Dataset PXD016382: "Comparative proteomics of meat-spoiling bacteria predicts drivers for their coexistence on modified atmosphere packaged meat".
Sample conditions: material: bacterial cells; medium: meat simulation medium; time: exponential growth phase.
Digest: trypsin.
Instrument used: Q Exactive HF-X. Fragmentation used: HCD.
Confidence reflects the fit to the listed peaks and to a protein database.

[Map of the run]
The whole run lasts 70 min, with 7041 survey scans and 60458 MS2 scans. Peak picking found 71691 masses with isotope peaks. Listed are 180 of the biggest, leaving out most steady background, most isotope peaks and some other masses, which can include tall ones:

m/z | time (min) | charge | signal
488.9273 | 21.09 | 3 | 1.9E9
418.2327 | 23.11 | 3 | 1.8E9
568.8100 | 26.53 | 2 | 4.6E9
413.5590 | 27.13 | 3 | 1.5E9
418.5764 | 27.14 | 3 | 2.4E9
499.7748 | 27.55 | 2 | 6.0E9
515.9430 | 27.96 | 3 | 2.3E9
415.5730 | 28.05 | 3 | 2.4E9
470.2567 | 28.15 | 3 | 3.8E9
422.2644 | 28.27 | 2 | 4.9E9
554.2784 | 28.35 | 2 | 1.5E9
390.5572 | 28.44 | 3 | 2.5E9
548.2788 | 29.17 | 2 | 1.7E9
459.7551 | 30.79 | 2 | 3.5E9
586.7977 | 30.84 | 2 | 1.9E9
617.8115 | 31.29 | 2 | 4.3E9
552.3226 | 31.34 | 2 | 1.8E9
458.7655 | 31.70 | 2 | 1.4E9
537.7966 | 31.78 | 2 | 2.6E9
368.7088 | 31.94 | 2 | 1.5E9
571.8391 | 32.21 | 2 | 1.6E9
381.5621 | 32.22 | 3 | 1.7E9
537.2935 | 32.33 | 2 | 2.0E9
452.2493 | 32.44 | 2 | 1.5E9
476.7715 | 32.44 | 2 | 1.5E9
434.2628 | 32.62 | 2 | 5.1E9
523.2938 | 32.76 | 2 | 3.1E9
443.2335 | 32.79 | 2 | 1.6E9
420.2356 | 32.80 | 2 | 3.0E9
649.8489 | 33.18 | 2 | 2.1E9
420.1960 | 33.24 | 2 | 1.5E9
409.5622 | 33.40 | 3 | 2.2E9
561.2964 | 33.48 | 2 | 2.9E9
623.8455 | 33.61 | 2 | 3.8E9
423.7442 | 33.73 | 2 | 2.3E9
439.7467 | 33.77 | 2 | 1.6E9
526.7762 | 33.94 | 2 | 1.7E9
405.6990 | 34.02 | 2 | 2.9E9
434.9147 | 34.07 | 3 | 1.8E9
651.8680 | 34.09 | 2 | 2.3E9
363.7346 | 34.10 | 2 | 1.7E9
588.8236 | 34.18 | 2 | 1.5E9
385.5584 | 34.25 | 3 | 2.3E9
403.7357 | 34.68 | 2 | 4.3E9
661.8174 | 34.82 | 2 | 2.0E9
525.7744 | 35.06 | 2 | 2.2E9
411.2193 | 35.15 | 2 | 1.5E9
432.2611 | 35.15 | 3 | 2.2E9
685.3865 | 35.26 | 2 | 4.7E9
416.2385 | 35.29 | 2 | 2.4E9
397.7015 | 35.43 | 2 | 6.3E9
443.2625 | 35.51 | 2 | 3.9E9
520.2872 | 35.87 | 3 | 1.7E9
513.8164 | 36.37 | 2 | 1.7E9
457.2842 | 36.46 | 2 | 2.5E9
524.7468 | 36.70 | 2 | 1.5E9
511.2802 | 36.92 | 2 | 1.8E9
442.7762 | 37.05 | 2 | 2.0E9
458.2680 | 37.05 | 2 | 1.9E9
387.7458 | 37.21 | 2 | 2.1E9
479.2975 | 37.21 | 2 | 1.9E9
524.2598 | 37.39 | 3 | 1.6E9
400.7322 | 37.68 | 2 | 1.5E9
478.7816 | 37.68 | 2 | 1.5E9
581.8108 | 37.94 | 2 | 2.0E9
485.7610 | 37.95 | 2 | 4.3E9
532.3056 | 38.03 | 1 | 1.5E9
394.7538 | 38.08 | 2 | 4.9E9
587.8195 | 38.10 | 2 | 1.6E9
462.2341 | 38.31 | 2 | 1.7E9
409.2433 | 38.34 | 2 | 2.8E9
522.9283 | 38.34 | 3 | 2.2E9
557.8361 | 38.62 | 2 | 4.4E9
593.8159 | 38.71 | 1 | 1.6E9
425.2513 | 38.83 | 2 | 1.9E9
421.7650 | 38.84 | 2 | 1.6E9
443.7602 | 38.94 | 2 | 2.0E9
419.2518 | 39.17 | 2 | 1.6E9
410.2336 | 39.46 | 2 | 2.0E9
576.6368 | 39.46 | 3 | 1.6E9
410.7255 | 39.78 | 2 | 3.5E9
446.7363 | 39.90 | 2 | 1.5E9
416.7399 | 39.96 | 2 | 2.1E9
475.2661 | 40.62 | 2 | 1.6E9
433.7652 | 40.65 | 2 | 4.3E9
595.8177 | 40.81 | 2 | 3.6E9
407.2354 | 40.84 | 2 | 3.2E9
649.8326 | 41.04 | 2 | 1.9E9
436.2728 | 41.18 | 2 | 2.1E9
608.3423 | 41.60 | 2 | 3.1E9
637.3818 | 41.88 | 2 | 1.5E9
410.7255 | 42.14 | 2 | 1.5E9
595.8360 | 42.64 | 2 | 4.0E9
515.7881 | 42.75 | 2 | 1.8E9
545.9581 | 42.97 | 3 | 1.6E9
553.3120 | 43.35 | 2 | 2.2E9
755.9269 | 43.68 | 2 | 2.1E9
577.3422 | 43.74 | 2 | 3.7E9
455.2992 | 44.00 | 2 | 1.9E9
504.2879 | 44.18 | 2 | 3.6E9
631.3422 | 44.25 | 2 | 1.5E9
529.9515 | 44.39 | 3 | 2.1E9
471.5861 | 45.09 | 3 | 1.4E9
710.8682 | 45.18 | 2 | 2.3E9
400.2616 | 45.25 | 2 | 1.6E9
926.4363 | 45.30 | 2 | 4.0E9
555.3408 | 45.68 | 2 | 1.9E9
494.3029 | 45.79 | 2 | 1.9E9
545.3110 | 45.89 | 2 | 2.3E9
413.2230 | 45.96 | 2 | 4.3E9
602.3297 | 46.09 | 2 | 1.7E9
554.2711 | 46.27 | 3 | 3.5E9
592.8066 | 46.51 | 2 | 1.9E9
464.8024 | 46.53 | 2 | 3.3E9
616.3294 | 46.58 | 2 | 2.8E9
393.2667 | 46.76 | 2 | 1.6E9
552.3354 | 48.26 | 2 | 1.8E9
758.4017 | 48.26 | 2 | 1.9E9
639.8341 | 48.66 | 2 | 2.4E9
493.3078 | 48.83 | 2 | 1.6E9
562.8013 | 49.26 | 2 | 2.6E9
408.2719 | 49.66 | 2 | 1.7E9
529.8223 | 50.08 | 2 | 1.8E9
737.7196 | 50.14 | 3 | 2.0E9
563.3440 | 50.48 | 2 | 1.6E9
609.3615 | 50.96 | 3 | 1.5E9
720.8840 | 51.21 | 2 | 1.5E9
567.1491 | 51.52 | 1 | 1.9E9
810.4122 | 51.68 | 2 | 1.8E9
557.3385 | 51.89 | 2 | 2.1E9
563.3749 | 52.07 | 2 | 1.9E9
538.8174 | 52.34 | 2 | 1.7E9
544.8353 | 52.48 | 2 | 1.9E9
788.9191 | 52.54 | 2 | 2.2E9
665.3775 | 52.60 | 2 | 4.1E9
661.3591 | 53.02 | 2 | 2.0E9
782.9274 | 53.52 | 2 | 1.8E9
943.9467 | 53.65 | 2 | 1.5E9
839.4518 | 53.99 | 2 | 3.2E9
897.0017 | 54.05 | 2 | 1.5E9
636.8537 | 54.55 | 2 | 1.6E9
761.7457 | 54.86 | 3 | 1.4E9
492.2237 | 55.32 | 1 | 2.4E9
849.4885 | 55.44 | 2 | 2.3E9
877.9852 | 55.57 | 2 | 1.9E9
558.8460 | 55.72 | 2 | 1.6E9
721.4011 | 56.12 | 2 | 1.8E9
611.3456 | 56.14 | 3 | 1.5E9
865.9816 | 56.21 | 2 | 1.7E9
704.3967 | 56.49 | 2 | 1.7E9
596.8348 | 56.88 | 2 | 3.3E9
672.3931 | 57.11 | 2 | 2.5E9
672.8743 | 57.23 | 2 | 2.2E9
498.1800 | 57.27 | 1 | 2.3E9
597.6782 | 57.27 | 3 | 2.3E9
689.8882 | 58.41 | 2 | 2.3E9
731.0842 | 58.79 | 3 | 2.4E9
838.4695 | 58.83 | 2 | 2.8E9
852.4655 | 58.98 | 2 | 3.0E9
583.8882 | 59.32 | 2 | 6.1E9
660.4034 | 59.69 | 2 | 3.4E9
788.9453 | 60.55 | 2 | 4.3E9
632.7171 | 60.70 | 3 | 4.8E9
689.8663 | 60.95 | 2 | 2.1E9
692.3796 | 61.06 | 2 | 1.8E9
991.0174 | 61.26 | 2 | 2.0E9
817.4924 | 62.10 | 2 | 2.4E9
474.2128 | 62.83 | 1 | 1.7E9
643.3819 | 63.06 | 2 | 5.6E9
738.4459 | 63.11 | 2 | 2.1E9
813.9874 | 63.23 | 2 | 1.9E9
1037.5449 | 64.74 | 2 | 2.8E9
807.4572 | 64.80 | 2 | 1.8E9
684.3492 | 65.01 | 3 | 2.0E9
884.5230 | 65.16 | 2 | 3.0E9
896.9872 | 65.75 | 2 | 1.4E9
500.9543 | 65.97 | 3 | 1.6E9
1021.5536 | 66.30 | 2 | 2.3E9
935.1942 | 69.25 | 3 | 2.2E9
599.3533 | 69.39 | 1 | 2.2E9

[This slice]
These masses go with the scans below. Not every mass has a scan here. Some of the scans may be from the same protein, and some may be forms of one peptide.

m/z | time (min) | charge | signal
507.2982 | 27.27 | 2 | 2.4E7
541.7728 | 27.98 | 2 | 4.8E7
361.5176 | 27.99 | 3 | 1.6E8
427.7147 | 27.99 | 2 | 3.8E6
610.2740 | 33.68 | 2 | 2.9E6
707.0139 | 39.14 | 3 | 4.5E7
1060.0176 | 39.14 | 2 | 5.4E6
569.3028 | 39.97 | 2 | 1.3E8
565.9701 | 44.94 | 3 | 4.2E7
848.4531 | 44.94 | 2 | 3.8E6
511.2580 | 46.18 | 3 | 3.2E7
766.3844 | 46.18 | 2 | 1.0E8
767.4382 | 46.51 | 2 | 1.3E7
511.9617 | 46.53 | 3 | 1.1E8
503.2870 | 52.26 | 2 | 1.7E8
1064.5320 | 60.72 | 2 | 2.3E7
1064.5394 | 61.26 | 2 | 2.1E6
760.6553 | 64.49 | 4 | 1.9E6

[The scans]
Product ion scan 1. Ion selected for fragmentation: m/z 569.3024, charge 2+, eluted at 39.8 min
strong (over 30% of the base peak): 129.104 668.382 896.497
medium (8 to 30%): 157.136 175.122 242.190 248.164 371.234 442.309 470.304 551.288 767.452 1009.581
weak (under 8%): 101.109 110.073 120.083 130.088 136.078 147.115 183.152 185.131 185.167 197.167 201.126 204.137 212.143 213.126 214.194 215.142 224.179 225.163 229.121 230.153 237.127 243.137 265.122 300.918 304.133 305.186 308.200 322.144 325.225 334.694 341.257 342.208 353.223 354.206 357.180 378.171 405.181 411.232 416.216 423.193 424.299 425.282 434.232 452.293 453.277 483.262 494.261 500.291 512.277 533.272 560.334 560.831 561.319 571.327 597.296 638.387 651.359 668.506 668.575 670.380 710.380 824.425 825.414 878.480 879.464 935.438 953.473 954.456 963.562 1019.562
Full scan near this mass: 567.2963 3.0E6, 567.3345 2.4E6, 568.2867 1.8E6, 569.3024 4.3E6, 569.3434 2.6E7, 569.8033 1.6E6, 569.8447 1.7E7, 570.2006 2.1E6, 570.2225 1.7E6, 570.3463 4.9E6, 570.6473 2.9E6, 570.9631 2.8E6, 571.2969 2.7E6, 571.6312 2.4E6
Fragment assignments: 147.115 y1 +K, 204.137 y2 +G, 305.186 y3 +T, 434.232 y4 +E, 597.296 y5 +Y, 710.380 y6 +L, 824.425 y7 +N, 953.473 y8 +E, 185.131 b2 +AL, 129.104 y1-H2O, 130.088 y1-NH3, 416.216 y4-H2O, 157.136 a2, 101.109 immonium K, 136.078 immonium Y
Putative IDs: {"ALENLYETGK": "fairly confident"}
Source protein: Aldo/keto reductase (CNY62_03035, A0A1D2L5Q5)
Likely also present: KLEVPAPIDR (2+), giving 175.122 y1, 242.190 b2, 371.234 b3, 470.304 b4, 500.291 y4, 571.327 y5, 668.382 y6, 767.452 y7, 896.497 y8, 963.562 b9, 1009.581 y9

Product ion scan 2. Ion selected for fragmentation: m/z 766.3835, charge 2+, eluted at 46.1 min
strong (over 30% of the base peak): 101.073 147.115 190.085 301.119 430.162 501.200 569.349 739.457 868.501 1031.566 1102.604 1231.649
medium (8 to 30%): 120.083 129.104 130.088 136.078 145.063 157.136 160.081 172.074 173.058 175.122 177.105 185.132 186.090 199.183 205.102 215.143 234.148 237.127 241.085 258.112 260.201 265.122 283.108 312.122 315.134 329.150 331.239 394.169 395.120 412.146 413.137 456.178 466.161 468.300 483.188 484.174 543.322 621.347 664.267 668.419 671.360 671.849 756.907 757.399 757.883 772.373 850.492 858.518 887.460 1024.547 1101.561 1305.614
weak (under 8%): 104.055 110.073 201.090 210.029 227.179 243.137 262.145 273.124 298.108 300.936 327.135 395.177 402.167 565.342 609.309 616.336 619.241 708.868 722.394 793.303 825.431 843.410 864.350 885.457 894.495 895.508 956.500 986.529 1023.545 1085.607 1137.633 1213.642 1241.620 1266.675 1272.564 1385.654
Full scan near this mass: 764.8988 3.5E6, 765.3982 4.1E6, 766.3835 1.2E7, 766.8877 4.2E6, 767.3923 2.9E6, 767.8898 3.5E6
Fragment assignments: 147.115 y1 +K, 260.201 y2 +L, 331.239 y3 +A, 468.300 y4 +H, 569.349 y5 +T, 668.419 y6 +V, 739.457 y7 +A, 868.501 y8 +E, 1031.566 y9 +Y, 1102.604 y10 +A, 1231.649 y11 +E, 708.868 y13^2 +GQ, 173.058 b2 +DG, 301.119 b3 +Q, 430.162 b4 +E, 501.200 b5 +A, 664.267 b6 +Y, 864.350 b8 +EA, 1272.564 b12, 1385.654 b13 +L, 129.104 y1-H2O, 130.088 y1-NH3, 850.492 y8-H2O, 1213.642 y11-H2O, 671.849 y12-NH3^2, 283.108 b3-H2O, 413.137 b4-NH3, 483.188 b5-H2O, 484.174 b5-NH3, 145.063 a2, 273.124 a3, 402.167 a4, 157.136 internal AL-CO, 185.132 internal AL, 186.090 internal GQ, 201.090 internal EA, 258.112 internal QE, 315.134 internal GQE, 329.150 internal QEA, 101.073 immonium Q, 110.073 immonium H, 136.078 immonium Y
Putative IDs: {"DGQEAYEAVTHALK": "confident"}
Source protein: Aldo/keto reductase (CNY62_03035, A0A1D2L5Q5)
Likely also present: IIGM(+15.99)DVTDQPALDK (2+), giving 227.179 b2, 262.145 y2, 543.322 y5, 887.460 y8, 986.529 y9, 1101.561 y10, 1305.614 y12

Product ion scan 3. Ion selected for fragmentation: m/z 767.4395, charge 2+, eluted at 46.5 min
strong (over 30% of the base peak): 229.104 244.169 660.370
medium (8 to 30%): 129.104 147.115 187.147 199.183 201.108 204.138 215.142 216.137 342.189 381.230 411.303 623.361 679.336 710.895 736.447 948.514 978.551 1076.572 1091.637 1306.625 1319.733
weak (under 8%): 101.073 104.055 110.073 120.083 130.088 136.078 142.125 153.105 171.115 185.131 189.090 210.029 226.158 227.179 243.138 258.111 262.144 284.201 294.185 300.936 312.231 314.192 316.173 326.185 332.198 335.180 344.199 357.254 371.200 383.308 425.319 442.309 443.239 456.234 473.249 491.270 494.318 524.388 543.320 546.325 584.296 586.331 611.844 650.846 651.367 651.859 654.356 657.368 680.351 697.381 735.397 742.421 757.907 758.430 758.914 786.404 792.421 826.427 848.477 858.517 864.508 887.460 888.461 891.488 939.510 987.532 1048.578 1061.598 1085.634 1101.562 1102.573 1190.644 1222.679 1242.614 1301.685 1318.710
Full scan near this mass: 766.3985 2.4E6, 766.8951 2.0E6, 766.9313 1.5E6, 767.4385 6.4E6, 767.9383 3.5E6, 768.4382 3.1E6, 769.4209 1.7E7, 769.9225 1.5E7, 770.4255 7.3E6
Fragment assignments: 147.115 y1 +K, 244.169 y2 +P, 381.230 y3 +H, 494.318 y4 +L, 623.361 y5 +E, 736.447 y6 +I, 864.508 y7 +Q, 978.551 y8 +N, 1091.637 y9 +I, 546.325 y9^2, 1222.679 y10 +M, 611.844 y10^2, 1319.733 y11 +P, 660.370 y11^2, 710.895 y12^2 +T, 215.142 b2 +IT, 443.239 b4 +PM, 129.104 y1-H2O, 130.088 y1-NH3, 226.158 y2-H2O, 651.367 y11-H2O^2, 651.859 y11-NH3^2, 294.185 b3-H2O, 187.147 a2, 284.201 a3, 758.430 p-H2O^2, 201.108 internal PM-CO, 229.104 internal PM, 243.138 internal IE, 342.189 internal PMI, 371.200 internal QIE, 456.234 internal PMIN, 584.296 internal PMINQ, 697.381 internal PMINQI, 101.073 immonium Q, 104.055 immonium M, 110.073 immonium H
Putative IDs: {"ITPMINQIELHPK": "confident"}
Source protein: Aldo/keto reductase (CNY62_03035, A0A1D2L5Q5)
Likely also present: SKQEIGVIGMGVMGK (2+), giving 204.138 y2, 216.137 b2, 335.180 y3, 344.199 b3, 491.270 y5, 586.331 b5, 679.336 y7, 742.421 b7, 792.421 y8, 891.488 y9, 948.514 y10, 1061.598 y11, 1190.644 y12, 1318.710 y13

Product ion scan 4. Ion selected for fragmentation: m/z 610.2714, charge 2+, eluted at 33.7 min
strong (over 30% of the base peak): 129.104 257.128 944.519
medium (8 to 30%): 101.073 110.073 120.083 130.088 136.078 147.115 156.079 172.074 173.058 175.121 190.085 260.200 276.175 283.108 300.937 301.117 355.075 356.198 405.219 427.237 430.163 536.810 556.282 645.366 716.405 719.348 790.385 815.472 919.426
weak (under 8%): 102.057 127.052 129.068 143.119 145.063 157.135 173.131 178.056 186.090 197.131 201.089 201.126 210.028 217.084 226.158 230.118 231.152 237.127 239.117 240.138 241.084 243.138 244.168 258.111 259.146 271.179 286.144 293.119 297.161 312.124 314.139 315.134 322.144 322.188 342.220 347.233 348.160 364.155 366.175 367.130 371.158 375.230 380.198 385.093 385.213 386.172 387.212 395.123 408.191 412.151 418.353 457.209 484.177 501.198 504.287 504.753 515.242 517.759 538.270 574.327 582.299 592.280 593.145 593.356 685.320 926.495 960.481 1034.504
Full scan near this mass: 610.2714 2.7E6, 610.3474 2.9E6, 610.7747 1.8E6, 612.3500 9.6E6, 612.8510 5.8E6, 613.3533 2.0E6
Relative to scan 2, the neutral mass is about 312.22 Da lighter. Shared peaks include that scan's b2, b3, b4 and b5. Moved by the same mass: that scan's y4 to 156.079 (y1 here), y5 to 257.128 (y2 here), y6 to 356.198 (y3 here), y7 to 427.237 (y4 here), y8 to 556.282 (y5 here).
Fragment assignments: 156.079 y1 +H, 257.128 y2 +T, 356.198 y3 +V, 427.237 y4 +A, 556.282 y5 +E, 719.348 y6 +Y, 790.385 y7 +A, 919.426 y8 +E, 173.058 b2 +DG, 301.117 b3 +Q, 430.163 b4 +E, 501.198 b5 +A, 239.117 y2-H2O, 538.270 y5-H2O, 515.242 y9-H2O^2, 283.108 b3-H2O, 412.151 b4-H2O, 484.177 b5-NH3, 145.063 a2, 315.134 internal GQE, 364.155 internal EAY, 386.172 internal GQEA, 101.073 immonium Q, 102.057 immonium E, 110.073 immonium H, 136.078 immonium Y
Putative IDs: {"DGQEAYEAVTH": "confident"}
Source protein: Aldo/keto reductase (CNY62_03035, A0A1D2L5Q5)

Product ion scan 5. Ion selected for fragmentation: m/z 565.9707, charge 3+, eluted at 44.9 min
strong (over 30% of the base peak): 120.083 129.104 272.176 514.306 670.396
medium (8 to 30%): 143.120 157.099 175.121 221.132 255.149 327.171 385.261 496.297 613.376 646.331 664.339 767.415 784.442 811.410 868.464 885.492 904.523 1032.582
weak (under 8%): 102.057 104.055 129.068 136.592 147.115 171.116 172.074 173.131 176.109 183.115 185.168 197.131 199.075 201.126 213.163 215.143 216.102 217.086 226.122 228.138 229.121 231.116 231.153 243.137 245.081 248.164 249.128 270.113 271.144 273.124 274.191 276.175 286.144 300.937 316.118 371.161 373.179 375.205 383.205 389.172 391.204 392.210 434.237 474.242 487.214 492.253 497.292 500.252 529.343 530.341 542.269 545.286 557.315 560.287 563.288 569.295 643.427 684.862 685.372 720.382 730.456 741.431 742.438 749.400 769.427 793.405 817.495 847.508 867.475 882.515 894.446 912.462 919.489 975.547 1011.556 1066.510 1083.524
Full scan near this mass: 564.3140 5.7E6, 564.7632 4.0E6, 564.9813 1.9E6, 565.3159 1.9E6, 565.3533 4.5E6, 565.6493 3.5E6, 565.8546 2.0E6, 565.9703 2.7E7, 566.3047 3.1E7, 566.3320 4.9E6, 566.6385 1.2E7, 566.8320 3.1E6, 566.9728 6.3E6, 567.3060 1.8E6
Fragment assignments: 175.121 y1 +R, 272.176 y2 +P, 136.592 y2^2, 385.261 y3 +I, 514.306 y4 +E, 613.376 y5 +V, 670.396 y6 +G, 784.442 y7 +N, 885.492 y8 +T, 276.175 b2 +FK, 391.204 b3 +D, 492.253 b4 +T, 563.288 b5 +A, 664.339 b6 +T, 811.410 b7 +F, 912.462 b8 +T, 1083.524 b10 +NG, 542.269 b10^2, 255.149 y2-NH3, 496.297 y4-H2O, 767.415 y7-NH3, 867.475 y8-H2O, 868.464 y8-NH3, 474.242 b4-H2O, 646.331 b6-H2O, 793.405 b7-H2O, 894.446 b8-H2O, 172.074 internal NG, 199.075 internal DT-H2O, 201.126 internal VE-CO, 215.143 internal EI-CO, 216.102 internal TN, 217.086 internal DT, 221.132 internal TF-CO, 229.121 internal VE, 231.116 internal TF-H2O, 243.137 internal EI, 249.128 internal TF, 271.144 internal NGV, 273.124 internal TNG, 286.144 internal GVE, 389.172 internal DTAT, 102.057 immonium E, 120.083 immonium F
Putative IDs: {"FKDTATFTNGVEIPR": "confident"}
Source protein: Aldo/keto reductase (CNY62_03035, A0A1D2L5Q5)
Likely also present: VGASSSIELIR (2+), giving 157.099 b2, 228.138 b3, 530.341 y4, 643.427 y5, 730.456 y6, 817.495 y7, 904.523 y8, 1032.582 y10

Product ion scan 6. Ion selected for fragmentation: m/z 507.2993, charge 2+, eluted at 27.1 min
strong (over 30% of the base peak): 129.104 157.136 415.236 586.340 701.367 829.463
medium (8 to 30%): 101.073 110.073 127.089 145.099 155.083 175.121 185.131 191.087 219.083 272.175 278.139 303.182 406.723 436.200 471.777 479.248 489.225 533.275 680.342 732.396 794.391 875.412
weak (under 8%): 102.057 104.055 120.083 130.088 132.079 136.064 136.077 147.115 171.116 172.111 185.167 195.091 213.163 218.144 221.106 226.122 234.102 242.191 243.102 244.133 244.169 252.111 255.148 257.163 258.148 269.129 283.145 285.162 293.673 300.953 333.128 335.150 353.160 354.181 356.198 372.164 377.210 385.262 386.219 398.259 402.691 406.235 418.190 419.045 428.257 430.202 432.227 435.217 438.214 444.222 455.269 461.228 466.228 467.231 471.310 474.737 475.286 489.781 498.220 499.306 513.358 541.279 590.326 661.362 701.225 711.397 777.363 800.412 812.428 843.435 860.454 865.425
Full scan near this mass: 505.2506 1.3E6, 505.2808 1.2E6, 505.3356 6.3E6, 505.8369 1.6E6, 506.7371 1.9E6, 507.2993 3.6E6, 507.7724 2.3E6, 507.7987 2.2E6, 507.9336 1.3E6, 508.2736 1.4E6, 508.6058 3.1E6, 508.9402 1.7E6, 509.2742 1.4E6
Fragment assignments: 175.121 y1 +R, 272.175 y2 +P, 385.262 y3 +L, 499.306 y4 +N, 586.340 y5 +S, 293.673 y5^2, 701.367 y6 +D, 829.463 y7 +K, 415.236 y7^2, 471.777 y8^2 +I, 185.131 b2 +AI, 428.257 b4 +KD, 258.148 b5^2 +S, 255.148 y2-NH3, 285.162 y5-NH3^2, 406.723 y7-NH3^2, 157.136 a2, 242.191 internal IK, 244.133 internal KD, 430.202 internal DSNL
Putative IDs: {"AIKDSNLPR": "confident"}
Source protein: Aldo/keto reductase (CNY62_03035, A0A1D2L5Q5)
Likely also present: M(+15.99)ANFTEQR (2+), giving 219.083 b2, 303.182 y2, 333.128 b3, 432.227 y3, 533.275 y4, 680.342 y5, 794.391 y6, 865.425 y7

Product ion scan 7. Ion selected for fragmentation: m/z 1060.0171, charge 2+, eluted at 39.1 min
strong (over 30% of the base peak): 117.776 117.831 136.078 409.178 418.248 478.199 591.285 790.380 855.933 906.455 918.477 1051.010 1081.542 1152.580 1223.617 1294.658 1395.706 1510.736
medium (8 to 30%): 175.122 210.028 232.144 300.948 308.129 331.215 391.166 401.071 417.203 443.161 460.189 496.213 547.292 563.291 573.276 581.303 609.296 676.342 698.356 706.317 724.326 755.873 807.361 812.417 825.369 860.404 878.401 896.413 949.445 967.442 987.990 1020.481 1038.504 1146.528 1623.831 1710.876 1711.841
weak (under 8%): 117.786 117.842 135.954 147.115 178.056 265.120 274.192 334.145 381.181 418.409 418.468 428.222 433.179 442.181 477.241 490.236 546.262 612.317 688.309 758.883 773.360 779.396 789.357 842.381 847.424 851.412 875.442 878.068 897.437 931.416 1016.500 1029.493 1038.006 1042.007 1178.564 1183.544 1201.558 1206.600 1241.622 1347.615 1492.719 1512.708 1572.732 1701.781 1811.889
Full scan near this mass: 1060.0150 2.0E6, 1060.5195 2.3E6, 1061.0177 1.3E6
Fragment assignments: 175.122 y1 +R, 232.144 y2 +G, 331.215 y3 +V, 418.248 y4 +S, 547.292 y5 +E, 676.342 y6 +E, 790.380 y7 +N, 918.477 y8 +K, 1081.542 y9 +Y, 1152.580 y10 +A, 1223.617 y11 +A, 612.317 y11^2, 1294.658 y12 +A, 1395.706 y13 +T, 698.356 y13^2, 1510.736 y14 +D, 755.873 y14^2, 1623.831 y15 +I, 812.417 y15^2, 855.933 y16^2 +S, 1811.889 y17 +T, 906.455 y17^2, 987.990 y18^2 +Y, 1016.500 y19^2 +G, 308.129 b3 +SGY, 409.178 b4 +T, 496.213 b5 +S, 609.296 b6 +I, 724.326 b7 +D, 825.369 b8 +T, 896.413 b9 +A, 1201.558 b12 +AAY, 1572.732 b15 +KNE, 1701.781 b16 +E, 773.360 y7-NH3, 1206.600 y11-NH3, 1492.719 y14-H2O, 847.424 y16-NH3^2, 391.166 b4-H2O, 478.199 b5-H2O, 591.285 b6-H2O, 706.317 b7-H2O, 807.361 b8-H2O, 878.401 b9-H2O, 949.445 b10-H2O, 1020.481 b11-H2O, 1183.544 b12-H2O, 381.181 a4, 581.303 a6, 1051.010 p-H2O^2, 265.120 internal YT, 417.203 internal TSID, 136.078 immonium Y
Putative IDs: {"SGYTSIDTAAAYKNEESVGR": "confident"}
Source protein: Aldo/keto reductase (CNY62_03035, A0A1D2L5Q5)

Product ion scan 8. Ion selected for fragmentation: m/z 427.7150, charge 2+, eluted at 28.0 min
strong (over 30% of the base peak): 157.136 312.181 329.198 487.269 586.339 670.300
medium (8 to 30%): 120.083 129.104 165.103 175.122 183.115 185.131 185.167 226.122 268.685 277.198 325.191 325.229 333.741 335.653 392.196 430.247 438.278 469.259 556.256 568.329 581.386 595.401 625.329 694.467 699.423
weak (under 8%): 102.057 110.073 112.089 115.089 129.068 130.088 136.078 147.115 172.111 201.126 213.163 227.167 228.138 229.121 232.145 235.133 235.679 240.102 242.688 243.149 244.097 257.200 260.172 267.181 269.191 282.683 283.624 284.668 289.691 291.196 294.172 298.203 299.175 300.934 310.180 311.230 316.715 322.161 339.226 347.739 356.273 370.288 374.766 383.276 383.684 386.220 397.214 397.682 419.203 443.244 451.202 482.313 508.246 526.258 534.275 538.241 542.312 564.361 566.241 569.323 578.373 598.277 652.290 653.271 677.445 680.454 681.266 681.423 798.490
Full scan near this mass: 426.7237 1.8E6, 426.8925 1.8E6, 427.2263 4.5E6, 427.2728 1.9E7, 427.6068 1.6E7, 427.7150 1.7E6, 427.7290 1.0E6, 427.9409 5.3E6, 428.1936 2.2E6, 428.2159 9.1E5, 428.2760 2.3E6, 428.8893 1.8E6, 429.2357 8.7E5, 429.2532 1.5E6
Fragment assignments: 175.122 y1 +R, 312.181 y2 +H, 556.256 y4 +ED, 670.300 y5 +N, 335.653 y5^2, 392.196 y6^2 +L, 185.131 b2 +AL, 299.175 b3 +N, 294.172 y2-H2O, 538.241 y4-H2O, 652.290 y5-H2O, 653.271 y5-NH3, 383.684 y6-NH3^2, 157.136 a2, 419.203 p-NH3^2, 102.057 immonium E, 110.073 immonium H, 112.089 immonium R-NH3
Putative IDs: {"ALNEDHR": "fairly confident"}
Source protein: Aldo/keto reductase (CNY62_03035, A0A1D2L5Q5)

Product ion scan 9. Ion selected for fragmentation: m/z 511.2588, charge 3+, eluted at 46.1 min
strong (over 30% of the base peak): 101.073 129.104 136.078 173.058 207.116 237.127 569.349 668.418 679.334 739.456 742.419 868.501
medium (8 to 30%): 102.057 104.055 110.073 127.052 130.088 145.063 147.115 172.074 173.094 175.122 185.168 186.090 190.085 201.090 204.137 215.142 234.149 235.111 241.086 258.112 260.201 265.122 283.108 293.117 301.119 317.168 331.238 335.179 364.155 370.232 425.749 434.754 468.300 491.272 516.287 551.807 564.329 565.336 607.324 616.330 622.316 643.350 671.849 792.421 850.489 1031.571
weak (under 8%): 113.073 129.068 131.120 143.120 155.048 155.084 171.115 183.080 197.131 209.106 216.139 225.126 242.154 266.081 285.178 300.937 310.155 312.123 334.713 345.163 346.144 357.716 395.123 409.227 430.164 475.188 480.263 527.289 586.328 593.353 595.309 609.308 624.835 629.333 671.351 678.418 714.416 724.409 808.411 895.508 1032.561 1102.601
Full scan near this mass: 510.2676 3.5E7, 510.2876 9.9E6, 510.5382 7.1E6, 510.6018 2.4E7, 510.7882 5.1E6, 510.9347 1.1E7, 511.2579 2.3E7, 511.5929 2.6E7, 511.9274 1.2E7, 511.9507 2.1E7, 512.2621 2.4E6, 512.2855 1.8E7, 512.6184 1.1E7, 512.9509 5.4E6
The same neutral mass as scan 2, at another charge and at about the same time. Shared peaks include that scan's y3, y4, y5, y6, y7, y8, y9 and y10.
Fragment assignments: 147.115 y1 +K, 260.201 y2 +L, 331.238 y3 +A, 468.300 y4 +H, 569.349 y5 +T, 285.178 y5^2, 668.418 y6 +V, 334.713 y6^2, 739.456 y7 +A, 370.232 y7^2, 868.501 y8 +E, 434.754 y8^2, 1031.571 y9 +Y, 516.287 y9^2, 1102.601 y10 +A, 551.807 y10^2, 616.330 y11^2 +E, 173.058 b2 +DG, 301.119 b3 +Q, 430.164 b4 +E, 129.104 y1-H2O, 130.088 y1-NH3, 850.489 y8-H2O, 425.749 y8-H2O^2, 607.324 y11-H2O^2, 671.351 y12-H2O^2, 671.849 y12-NH3^2, 155.048 b2-H2O, 283.108 b3-H2O, 145.063 a2, 143.120 internal AV-CO, 171.115 internal AV, 173.094 internal EA-CO, 183.080 internal EA-H2O, 186.090 internal GQ, 201.090 internal EA, 207.116 internal AY-CO, 209.106 internal HA, 235.111 internal AY, 258.112 internal QE, 265.122 internal YE-CO, 293.117 internal YE, 310.155 internal THA, 346.144 internal EAY-H2O, 364.155 internal EAY, 409.227 internal AVTH, 101.073 immonium Q, 102.057 immonium E, 110.073 immonium H, 136.078 immonium Y
Putative IDs: {"DGQEAYEAVTHALK": "confident"}
Source protein: Aldo/keto reductase (CNY62_03035, A0A1D2L5Q5)
Likely also present: SKQEIGVIGMGVMGK (3+), giving 204.137 y2, 216.139 b2, 335.179 y3, 491.272 y5, 586.328 b5, 622.316 y6, 643.350 b6, 679.334 y7, 742.419 b7, 792.421 y8

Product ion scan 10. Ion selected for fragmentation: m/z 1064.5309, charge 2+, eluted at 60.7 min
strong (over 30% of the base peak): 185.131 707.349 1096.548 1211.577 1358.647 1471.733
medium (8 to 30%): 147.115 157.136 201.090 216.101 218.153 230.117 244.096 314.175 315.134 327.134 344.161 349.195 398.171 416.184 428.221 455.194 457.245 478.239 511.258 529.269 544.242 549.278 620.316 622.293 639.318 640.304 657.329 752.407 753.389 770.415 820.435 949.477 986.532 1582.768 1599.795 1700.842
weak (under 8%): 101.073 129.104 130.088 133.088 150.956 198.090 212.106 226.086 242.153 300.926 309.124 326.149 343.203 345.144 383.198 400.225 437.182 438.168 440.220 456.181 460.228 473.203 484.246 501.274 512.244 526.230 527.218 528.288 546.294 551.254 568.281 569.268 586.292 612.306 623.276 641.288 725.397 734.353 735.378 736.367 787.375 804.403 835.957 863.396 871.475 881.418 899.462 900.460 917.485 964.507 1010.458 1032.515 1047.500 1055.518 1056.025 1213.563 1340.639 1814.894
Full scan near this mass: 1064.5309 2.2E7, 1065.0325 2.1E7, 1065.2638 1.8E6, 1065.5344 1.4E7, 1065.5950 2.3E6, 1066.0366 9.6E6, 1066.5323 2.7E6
Fragment assignments: 147.115 y1 +K, 218.153 y2 +A, 349.195 y3 +M, 478.239 y4 +E, 549.278 y5 +A, 620.316 y6 +A, 707.349 y7 +S, 820.435 y8 +L, 949.477 y9 +E, 1096.548 y10 +F, 1211.577 y11 +D, 1358.647 y12 +F, 1471.733 y13 +L, 736.367 y13^2, 1599.795 y14 +Q, 1700.842 y15 +T, 1814.894 y16 +N, 185.131 b2 +IA, 314.175 b3 +E, 428.221 b4 +N, 529.269 b5 +T, 657.329 b6 +Q, 770.415 b7 +L, 917.485 b8 +F, 1032.515 b9 +D, 129.104 y1-H2O, 130.088 y1-NH3, 460.228 y4-H2O, 1340.639 y12-H2O, 1582.768 y14-NH3, 511.258 b5-H2O, 512.244 b5-NH3, 639.318 b6-H2O, 640.304 b6-NH3, 752.407 b7-H2O, 753.389 b7-NH3, 900.460 b8-NH3, 157.136 a2, 400.225 a4, 501.274 a5, 1055.518 p-H2O^2, 1056.025 p-NH3^2, 198.090 internal NT-H2O, 201.090 internal AE, 212.106 internal TQ-H2O, 216.101 internal NT, 226.086 internal EN-H2O, 230.117 internal TQ, 242.153 internal QL, 244.096 internal EN, 315.134 internal AEN, 326.149 internal NTQ-H2O, 327.134 internal ENT-H2O, 343.203 internal TQL, 344.161 internal NTQ, 345.144 internal ENT, 416.184 internal AENT, 457.245 internal NTQL, 473.203 internal ENTQ, 101.073 immonium Q
Putative IDs: {"IAENTQLFDFELSAAEMAK": "confident"}
Source protein: Aldo/keto reductase (CNY62_03035, A0A1D2L5Q5)

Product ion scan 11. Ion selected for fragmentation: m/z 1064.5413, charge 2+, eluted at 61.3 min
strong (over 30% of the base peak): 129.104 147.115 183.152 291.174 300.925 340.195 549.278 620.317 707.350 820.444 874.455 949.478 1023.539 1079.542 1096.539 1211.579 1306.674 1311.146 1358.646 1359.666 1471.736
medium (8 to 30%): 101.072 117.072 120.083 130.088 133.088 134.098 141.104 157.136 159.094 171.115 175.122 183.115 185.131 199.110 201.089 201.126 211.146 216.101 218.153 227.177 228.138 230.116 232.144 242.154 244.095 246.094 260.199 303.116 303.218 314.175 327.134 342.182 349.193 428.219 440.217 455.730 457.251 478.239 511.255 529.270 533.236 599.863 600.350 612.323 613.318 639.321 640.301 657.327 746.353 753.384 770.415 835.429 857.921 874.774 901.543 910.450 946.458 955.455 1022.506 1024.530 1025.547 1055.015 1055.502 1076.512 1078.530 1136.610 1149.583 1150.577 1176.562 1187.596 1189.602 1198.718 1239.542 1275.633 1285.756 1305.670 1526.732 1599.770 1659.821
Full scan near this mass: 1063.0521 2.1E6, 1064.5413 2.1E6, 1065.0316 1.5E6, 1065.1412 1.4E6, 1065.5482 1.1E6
Same precursor as scan 10. Recurring here: scan 10's y7, y8, y9, y10, y11, y12, y13 and y14.
Fragment assignments: 147.115 y1 +K, 218.153 y2 +A, 349.193 y3 +M, 478.239 y4 +E, 549.278 y5 +A, 620.317 y6 +A, 707.350 y7 +S, 820.444 y8 +L, 949.478 y9 +E, 1096.539 y10 +F, 1211.579 y11 +D, 1358.646 y12 +F, 1471.736 y13 +L, 1599.770 y14 +Q, 185.131 b2 +IA, 314.175 b3 +E, 428.219 b4 +N, 529.270 b5 +T, 657.327 b6 +Q, 770.415 b7 +L, 129.104 y1-H2O, 130.088 y1-NH3, 201.126 y2-NH3, 1078.530 y10-H2O, 511.255 b5-H2O, 639.321 b6-H2O, 640.301 b6-NH3, 753.384 b7-NH3, 157.136 a2, 230.116 internal SAA, 101.072 immonium Q, 120.083 immonium F, 1079.542 y10-H2O+i
Putative IDs: {"IAENTQLFDFELSAAEMAK": "fairly confident"}
Source protein: Aldo/keto reductase (CNY62_03035, A0A1D2L5Q5)

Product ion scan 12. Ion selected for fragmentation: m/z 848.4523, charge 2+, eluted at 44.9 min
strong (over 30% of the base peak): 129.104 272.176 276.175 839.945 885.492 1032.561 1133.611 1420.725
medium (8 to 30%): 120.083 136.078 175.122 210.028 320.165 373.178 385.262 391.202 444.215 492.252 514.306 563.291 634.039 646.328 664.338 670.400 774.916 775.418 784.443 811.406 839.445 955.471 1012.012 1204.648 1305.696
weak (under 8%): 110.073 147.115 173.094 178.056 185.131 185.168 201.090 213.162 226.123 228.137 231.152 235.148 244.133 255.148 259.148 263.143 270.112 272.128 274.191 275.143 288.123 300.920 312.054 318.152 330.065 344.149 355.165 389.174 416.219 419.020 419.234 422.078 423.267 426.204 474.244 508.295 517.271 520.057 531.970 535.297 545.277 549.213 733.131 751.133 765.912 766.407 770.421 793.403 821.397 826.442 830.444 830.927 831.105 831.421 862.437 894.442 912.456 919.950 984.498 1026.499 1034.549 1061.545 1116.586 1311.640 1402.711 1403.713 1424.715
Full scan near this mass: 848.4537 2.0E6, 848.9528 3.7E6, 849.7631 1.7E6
Same neutral mass as scan 5, in a different charge state and at about the same time. The peaks in common include scan 5's b8, y1, y2, y3, y4, y6, y7 and y8.
Fragment assignments: 175.122 y1 +R, 272.176 y2 +P, 385.262 y3 +I, 514.306 y4 +E, 670.400 y6 +GV, 784.443 y7 +N, 885.492 y8 +T, 1032.561 y9 +F, 1133.611 y10 +T, 1204.648 y11 +A, 1305.696 y12 +T, 1420.725 y13 +D, 774.916 y14^2 +K, 276.175 b2 +FK, 391.202 b3 +D, 492.252 b4 +T, 563.291 b5 +A, 664.338 b6 +T, 811.406 b7 +F, 912.456 b8 +T, 1026.499 b9 +N, 1311.640 b12 +GVE, 1424.715 b13 +I, 255.148 y2-NH3, 1116.586 y10-NH3, 1402.711 y13-H2O, 765.912 y14-H2O^2, 766.407 y14-NH3^2, 259.148 b2-NH3, 474.244 b4-H2O, 545.277 b5-H2O, 646.328 b6-H2O, 793.403 b7-H2O, 894.442 b8-H2O, 535.297 a5, 839.445 p-H2O^2, 839.945 p-NH3^2, 173.094 internal TA, 244.133 internal KD, 270.112 internal DTA-H2O, 288.123 internal DTA, 320.165 internal ATF, 389.174 internal DTAT, 416.219 internal KDTA, 120.083 immonium F, 775.418 y14^2+i, 1403.713 y13-H2O+i
Putative IDs: {"FKDTATFTNGVEIPR": "confident"}
Source protein: Aldo/keto reductase (CNY62_03035, A0A1D2L5Q5)

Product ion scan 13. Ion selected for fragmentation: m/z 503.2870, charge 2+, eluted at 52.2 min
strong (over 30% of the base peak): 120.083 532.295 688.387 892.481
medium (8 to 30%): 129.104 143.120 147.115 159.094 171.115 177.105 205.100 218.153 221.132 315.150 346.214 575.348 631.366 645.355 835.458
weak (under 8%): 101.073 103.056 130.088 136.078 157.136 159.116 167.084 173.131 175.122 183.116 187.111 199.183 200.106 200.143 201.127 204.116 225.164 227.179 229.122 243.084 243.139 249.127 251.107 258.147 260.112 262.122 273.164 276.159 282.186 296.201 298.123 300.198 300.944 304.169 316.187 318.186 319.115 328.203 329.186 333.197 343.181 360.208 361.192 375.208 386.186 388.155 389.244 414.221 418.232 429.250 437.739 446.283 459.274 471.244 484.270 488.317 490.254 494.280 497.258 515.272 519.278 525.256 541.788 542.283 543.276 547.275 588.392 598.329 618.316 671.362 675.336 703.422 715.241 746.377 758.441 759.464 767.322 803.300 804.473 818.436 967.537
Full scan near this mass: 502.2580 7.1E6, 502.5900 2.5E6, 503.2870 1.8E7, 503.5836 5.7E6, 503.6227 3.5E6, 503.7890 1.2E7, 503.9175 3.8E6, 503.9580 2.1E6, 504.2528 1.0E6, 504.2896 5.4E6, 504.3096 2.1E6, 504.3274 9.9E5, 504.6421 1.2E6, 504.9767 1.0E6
Fragment assignments: 147.115 y1 +K, 218.153 y2 +A, 346.214 y3 +Q, 532.295 y4 +W, 631.366 y5 +V, 316.187 y5^2, 688.387 y6 +G, 835.458 y7 +F, 418.232 y7^2, 892.481 y8 +G, 171.115 b2 +LG, 318.186 b3 +F, 375.208 b4 +G, 129.104 y1-H2O, 130.088 y1-NH3, 200.143 y2-H2O, 201.127 y2-NH3, 328.203 y3-H2O, 329.186 y3-NH3, 515.272 y4-NH3, 671.362 y6-NH3, 818.436 y7-NH3, 143.120 a2, 494.280 p-H2O^2, 177.105 internal GF-CO, 200.106 internal QA, 205.100 internal GF, 262.122 internal GFG, 304.169 internal FGV, 315.150 internal WQ, 343.181 internal GVW, 361.192 internal GFGV, 386.186 internal WQA, 414.221 internal VWQ, 471.244 internal GVWQ, 490.254 internal FGVW, 101.073 immonium Q, 120.083 immonium F, 159.094 immonium W
Putative IDs: {"LGFGVWQAK": "confident"}
Source protein: Aldo/keto reductase (CNY62_03035, A0A1D2L5Q5)

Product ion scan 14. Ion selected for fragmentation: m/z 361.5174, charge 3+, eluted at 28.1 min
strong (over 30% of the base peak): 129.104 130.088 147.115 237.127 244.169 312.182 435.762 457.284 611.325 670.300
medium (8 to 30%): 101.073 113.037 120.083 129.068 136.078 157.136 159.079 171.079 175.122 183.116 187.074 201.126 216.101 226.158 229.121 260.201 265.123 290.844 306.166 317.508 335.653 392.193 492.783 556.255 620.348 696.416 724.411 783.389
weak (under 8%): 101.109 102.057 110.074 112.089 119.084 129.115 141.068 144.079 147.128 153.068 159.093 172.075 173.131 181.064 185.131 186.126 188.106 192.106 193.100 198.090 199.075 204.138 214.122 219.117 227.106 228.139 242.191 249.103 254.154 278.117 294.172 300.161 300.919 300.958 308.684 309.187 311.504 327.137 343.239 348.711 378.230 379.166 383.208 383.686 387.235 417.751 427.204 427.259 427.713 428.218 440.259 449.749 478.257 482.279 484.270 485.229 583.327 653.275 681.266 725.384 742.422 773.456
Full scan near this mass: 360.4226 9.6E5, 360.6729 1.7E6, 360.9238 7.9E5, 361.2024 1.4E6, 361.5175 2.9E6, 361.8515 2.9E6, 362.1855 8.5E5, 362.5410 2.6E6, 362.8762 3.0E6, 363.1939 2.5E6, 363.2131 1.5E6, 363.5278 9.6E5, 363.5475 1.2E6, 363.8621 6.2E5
Relative to scan 8, this peptide measures about 228.11 Da heavier. The two peak together, so the shorter may have broken off the longer in the ion source. Shared peaks include scan 8's y1, y2, y4, y5, y5^2 and y6^2.
Fragment assignments: 175.122 y1 +R, 312.182 y2 +H, 556.255 y4 +ED, 670.300 y5 +N, 335.653 y5^2, 783.389 y6 +L, 392.193 y6^2, 427.713 y7^2 +A, 485.229 y8^2 +D, 229.121 b2 +ID, 300.161 b3 +A, 294.172 y2-H2O, 653.275 y5-NH3, 327.137 y5-NH3^2, 383.686 y6-NH3^2, 201.126 a2, 102.057 immonium E, 110.074 immonium H, 112.089 immonium R-NH3, 129.115 immonium R
Putative IDs: {"IDALNEDHR": "confident"}
Source protein: Aldo/keto reductase (CNY62_03035, A0A1D2L5Q5)

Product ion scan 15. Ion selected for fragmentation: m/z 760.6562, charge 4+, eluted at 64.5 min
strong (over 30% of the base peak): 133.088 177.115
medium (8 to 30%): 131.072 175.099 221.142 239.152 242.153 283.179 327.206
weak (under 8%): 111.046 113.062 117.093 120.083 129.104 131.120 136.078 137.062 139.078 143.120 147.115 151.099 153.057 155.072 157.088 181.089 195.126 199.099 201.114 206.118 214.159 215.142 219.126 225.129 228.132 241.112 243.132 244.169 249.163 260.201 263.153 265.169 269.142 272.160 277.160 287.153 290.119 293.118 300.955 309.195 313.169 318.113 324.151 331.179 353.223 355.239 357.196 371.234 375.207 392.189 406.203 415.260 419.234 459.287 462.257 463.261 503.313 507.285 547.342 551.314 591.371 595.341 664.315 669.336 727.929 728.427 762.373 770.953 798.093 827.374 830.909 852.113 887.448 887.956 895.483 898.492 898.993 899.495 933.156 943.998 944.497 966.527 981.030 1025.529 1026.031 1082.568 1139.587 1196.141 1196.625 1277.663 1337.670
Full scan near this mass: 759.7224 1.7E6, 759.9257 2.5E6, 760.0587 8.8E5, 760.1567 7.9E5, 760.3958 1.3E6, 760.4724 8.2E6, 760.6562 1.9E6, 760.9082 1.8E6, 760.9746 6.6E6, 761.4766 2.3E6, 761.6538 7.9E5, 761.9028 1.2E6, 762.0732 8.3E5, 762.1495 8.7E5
Fragment assignments: 462.257 y3 +TWR, 664.315 y5 +SD, 827.374 y6 +Y, 1337.670 y11, 669.336 y11^2, 762.373 y12^2 +W, 830.909 y13^2 +H, 887.448 y14^2 +I, 943.998 y15^2 +L, 1025.529 y16^2 +Y, 1139.587 y18^2 +DL, 1196.141 y19^2 +I, 1277.663 y20^2 +Y, 852.113 y20^3, 242.153 b2 +LQ, 355.239 b3 +L, 899.495 b14^2, 324.151 y5-NH3^2, 225.129 b2-NH3, 214.159 a2, 136.078 immonium Y, 887.956 y14^2+i, 944.497 y15^2+i, 1026.031 y16^2+i
Putative IDs: {"LQLEYIDLYLIHWPVADKYSDTWR at M+2": "fairly confident"}
Source protein: Aldo/keto reductase (CNY62_03035, A0A1D2L5Q5)

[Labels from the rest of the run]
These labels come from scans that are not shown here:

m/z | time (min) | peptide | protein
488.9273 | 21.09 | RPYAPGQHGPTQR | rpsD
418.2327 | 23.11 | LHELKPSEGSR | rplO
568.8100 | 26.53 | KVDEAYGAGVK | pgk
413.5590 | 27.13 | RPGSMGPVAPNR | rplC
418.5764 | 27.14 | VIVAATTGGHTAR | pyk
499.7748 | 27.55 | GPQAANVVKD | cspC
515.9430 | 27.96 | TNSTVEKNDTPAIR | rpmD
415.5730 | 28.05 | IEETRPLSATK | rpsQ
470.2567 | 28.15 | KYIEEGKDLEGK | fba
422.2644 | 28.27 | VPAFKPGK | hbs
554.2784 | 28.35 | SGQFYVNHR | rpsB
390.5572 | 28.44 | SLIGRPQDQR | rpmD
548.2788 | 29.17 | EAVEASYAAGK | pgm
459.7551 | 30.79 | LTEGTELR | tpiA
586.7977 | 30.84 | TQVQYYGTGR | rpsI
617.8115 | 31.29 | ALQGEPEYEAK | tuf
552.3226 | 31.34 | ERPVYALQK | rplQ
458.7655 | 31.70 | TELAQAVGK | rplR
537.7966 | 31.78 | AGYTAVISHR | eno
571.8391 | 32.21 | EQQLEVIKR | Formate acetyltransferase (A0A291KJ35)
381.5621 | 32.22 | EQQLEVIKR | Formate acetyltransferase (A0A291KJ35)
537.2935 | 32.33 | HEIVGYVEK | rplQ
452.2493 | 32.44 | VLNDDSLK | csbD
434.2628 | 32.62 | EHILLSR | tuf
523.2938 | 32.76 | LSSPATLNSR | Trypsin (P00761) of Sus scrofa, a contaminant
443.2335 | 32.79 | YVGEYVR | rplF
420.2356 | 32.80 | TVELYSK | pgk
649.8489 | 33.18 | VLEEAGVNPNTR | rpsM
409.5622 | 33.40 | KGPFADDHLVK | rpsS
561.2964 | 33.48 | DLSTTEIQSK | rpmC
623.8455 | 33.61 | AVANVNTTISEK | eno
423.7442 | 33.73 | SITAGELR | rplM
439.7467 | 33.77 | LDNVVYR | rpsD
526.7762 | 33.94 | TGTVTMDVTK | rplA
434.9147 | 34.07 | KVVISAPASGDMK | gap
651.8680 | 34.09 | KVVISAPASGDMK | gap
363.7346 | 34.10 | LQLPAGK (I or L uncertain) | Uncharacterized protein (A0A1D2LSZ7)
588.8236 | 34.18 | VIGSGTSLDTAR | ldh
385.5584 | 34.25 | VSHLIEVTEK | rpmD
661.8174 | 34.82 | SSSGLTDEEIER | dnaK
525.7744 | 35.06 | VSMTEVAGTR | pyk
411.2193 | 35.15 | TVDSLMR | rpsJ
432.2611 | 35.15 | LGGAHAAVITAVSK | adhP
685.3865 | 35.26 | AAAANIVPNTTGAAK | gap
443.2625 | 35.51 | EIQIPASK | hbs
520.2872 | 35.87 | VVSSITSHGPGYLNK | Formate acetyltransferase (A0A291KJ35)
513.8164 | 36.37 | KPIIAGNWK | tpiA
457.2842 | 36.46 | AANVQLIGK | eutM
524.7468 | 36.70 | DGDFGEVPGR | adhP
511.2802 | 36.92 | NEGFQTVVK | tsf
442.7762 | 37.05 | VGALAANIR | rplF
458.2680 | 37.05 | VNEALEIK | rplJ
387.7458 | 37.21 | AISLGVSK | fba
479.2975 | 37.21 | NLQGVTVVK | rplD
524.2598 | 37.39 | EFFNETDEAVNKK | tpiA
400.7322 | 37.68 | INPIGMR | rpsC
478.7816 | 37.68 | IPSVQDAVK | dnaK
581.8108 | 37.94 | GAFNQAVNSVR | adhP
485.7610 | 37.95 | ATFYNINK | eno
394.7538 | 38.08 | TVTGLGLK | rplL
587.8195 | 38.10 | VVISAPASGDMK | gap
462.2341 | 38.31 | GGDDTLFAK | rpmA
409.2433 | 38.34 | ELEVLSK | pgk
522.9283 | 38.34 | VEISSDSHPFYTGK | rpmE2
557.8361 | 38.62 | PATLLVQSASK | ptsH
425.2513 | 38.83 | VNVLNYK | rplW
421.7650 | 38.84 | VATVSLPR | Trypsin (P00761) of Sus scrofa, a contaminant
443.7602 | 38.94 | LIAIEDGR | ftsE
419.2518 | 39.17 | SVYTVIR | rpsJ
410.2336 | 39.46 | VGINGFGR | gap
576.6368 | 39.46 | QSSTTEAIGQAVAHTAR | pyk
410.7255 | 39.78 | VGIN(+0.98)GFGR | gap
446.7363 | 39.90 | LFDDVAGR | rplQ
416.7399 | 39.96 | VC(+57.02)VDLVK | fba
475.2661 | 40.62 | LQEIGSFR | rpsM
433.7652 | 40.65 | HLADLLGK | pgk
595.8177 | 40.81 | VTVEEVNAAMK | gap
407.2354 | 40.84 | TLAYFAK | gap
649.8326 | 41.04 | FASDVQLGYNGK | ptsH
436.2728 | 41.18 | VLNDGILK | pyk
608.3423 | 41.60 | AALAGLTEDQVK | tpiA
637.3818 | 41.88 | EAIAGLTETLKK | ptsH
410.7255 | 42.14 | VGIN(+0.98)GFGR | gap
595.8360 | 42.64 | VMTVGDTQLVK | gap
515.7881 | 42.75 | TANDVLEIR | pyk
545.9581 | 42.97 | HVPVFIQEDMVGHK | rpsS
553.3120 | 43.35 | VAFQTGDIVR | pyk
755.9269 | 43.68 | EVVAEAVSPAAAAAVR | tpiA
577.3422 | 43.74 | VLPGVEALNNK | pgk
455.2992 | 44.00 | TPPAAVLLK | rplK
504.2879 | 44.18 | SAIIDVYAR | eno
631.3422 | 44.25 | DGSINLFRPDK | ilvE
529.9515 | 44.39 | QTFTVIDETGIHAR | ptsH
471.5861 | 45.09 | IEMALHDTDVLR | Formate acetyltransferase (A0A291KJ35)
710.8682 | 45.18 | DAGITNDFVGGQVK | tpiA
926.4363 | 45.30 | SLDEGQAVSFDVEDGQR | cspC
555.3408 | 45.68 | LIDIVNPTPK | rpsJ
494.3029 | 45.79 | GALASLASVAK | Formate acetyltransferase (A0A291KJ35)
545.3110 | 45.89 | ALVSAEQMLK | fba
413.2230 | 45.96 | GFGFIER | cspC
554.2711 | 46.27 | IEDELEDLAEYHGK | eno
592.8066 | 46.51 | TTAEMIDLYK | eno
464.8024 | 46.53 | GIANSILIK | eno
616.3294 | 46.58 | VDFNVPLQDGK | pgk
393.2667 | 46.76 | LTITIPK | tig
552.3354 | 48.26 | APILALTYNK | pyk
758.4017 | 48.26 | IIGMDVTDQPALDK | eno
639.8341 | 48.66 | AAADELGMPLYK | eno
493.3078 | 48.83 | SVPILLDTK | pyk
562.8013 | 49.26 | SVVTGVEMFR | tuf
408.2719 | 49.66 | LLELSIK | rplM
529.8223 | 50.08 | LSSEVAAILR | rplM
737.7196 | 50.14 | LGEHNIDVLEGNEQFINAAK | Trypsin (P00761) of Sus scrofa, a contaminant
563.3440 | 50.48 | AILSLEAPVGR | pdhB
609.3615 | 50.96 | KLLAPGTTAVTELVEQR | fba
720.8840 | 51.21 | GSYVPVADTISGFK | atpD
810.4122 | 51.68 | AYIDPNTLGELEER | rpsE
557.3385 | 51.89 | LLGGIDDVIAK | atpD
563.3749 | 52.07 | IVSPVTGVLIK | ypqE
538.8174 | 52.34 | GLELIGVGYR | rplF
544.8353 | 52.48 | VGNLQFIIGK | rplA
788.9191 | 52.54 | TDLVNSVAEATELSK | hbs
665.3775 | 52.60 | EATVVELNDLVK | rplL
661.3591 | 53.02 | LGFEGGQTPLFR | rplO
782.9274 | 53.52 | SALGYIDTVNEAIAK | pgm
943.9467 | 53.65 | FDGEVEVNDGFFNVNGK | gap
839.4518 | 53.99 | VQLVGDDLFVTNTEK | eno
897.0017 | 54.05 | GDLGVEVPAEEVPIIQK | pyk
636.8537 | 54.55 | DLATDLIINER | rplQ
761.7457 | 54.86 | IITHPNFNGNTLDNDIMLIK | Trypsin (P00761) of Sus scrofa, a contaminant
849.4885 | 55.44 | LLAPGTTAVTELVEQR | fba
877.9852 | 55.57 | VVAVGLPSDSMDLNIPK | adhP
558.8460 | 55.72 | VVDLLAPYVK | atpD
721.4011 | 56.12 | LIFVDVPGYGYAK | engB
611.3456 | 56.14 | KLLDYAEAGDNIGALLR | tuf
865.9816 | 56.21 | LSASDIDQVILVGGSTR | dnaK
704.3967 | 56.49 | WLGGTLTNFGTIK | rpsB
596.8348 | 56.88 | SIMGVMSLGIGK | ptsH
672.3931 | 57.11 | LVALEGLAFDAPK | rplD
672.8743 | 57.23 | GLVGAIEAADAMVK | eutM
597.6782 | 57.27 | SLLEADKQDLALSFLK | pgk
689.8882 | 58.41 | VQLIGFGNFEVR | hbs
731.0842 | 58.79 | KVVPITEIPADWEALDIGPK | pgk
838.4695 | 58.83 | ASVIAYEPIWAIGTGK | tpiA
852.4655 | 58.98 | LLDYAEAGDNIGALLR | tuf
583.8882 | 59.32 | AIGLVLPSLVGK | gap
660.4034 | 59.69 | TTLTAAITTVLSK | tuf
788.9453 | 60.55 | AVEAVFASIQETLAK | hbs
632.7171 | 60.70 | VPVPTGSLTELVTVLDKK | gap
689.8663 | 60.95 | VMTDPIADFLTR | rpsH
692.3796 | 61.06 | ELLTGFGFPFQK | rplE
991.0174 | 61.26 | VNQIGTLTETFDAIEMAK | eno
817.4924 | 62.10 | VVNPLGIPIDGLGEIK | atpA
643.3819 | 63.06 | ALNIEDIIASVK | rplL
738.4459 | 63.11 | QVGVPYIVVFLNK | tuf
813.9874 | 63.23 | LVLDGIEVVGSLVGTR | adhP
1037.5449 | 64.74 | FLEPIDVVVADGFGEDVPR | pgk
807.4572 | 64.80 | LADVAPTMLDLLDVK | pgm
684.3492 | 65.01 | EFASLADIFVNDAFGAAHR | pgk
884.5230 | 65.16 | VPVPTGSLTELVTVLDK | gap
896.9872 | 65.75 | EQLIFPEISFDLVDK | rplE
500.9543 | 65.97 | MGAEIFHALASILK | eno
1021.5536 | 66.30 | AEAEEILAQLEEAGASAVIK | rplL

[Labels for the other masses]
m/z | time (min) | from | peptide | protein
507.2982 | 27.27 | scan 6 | AIKDSNLPR | Aldo/keto reductase (A0A1D2L5Q5)
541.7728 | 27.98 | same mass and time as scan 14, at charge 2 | IDALNEDHR | Aldo/keto reductase (A0A1D2L5Q5)
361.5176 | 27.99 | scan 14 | IDALNEDHR | Aldo/keto reductase (A0A1D2L5Q5)
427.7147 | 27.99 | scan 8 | ALNEDHR | Aldo/keto reductase (A0A1D2L5Q5)
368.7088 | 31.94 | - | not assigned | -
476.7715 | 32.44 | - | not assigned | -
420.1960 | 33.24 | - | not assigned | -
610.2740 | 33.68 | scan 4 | DGQEAYEAVTH | Aldo/keto reductase (A0A1D2L5Q5)
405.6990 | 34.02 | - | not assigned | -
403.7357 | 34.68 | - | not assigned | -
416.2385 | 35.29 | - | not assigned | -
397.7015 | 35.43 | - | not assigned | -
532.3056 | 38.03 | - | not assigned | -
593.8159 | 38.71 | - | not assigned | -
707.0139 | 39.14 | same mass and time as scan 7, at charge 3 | SGYTSIDTAAAYKNEESVGR | Aldo/keto reductase (A0A1D2L5Q5)
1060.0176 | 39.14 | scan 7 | SGYTSIDTAAAYKNEESVGR | Aldo/keto reductase (A0A1D2L5Q5)
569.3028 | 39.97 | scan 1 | ALENLYETGK | Aldo/keto reductase (A0A1D2L5Q5)
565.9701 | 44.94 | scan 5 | FKDTATFTNGVEIPR | Aldo/keto reductase (A0A1D2L5Q5)
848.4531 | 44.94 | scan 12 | FKDTATFTNGVEIPR | Aldo/keto reductase (A0A1D2L5Q5)
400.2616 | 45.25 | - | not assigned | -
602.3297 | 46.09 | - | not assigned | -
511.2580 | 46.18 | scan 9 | DGQEAYEAVTHALK | Aldo/keto reductase (A0A1D2L5Q5)
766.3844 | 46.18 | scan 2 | DGQEAYEAVTHALK | Aldo/keto reductase (A0A1D2L5Q5)
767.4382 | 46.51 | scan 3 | ITPMINQIELHPK | Aldo/keto reductase (A0A1D2L5Q5)
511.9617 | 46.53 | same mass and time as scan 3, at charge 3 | ITPMINQIELHPK | Aldo/keto reductase (A0A1D2L5Q5)
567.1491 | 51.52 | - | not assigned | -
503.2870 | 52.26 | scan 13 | LGFGVWQAK | Aldo/keto reductase (A0A1D2L5Q5)
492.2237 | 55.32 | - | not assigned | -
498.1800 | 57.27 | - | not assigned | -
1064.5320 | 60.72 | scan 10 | IAENTQLFDFELSAAEMAK | Aldo/keto reductase (A0A1D2L5Q5)
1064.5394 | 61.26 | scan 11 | IAENTQLFDFELSAAEMAK | Aldo/keto reductase (A0A1D2L5Q5)
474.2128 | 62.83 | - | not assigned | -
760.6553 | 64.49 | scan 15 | LQLEYIDLYLIHWPVADKYSDTWR at M+2 | Aldo/keto reductase (A0A1D2L5Q5)
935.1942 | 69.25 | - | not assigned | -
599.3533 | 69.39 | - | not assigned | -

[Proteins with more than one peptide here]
- Scans 1, 2, 3, 4, 5, 6, 7, 8, 9, 10, 11, 12, 13, 14 and 15: 12 peptides of Aldo/keto reductase (CNY62_03035, A0A1D2L5Q5). These scans cover residues 3-69, 99-132, 155-167 and 237-264 of its 274 residues.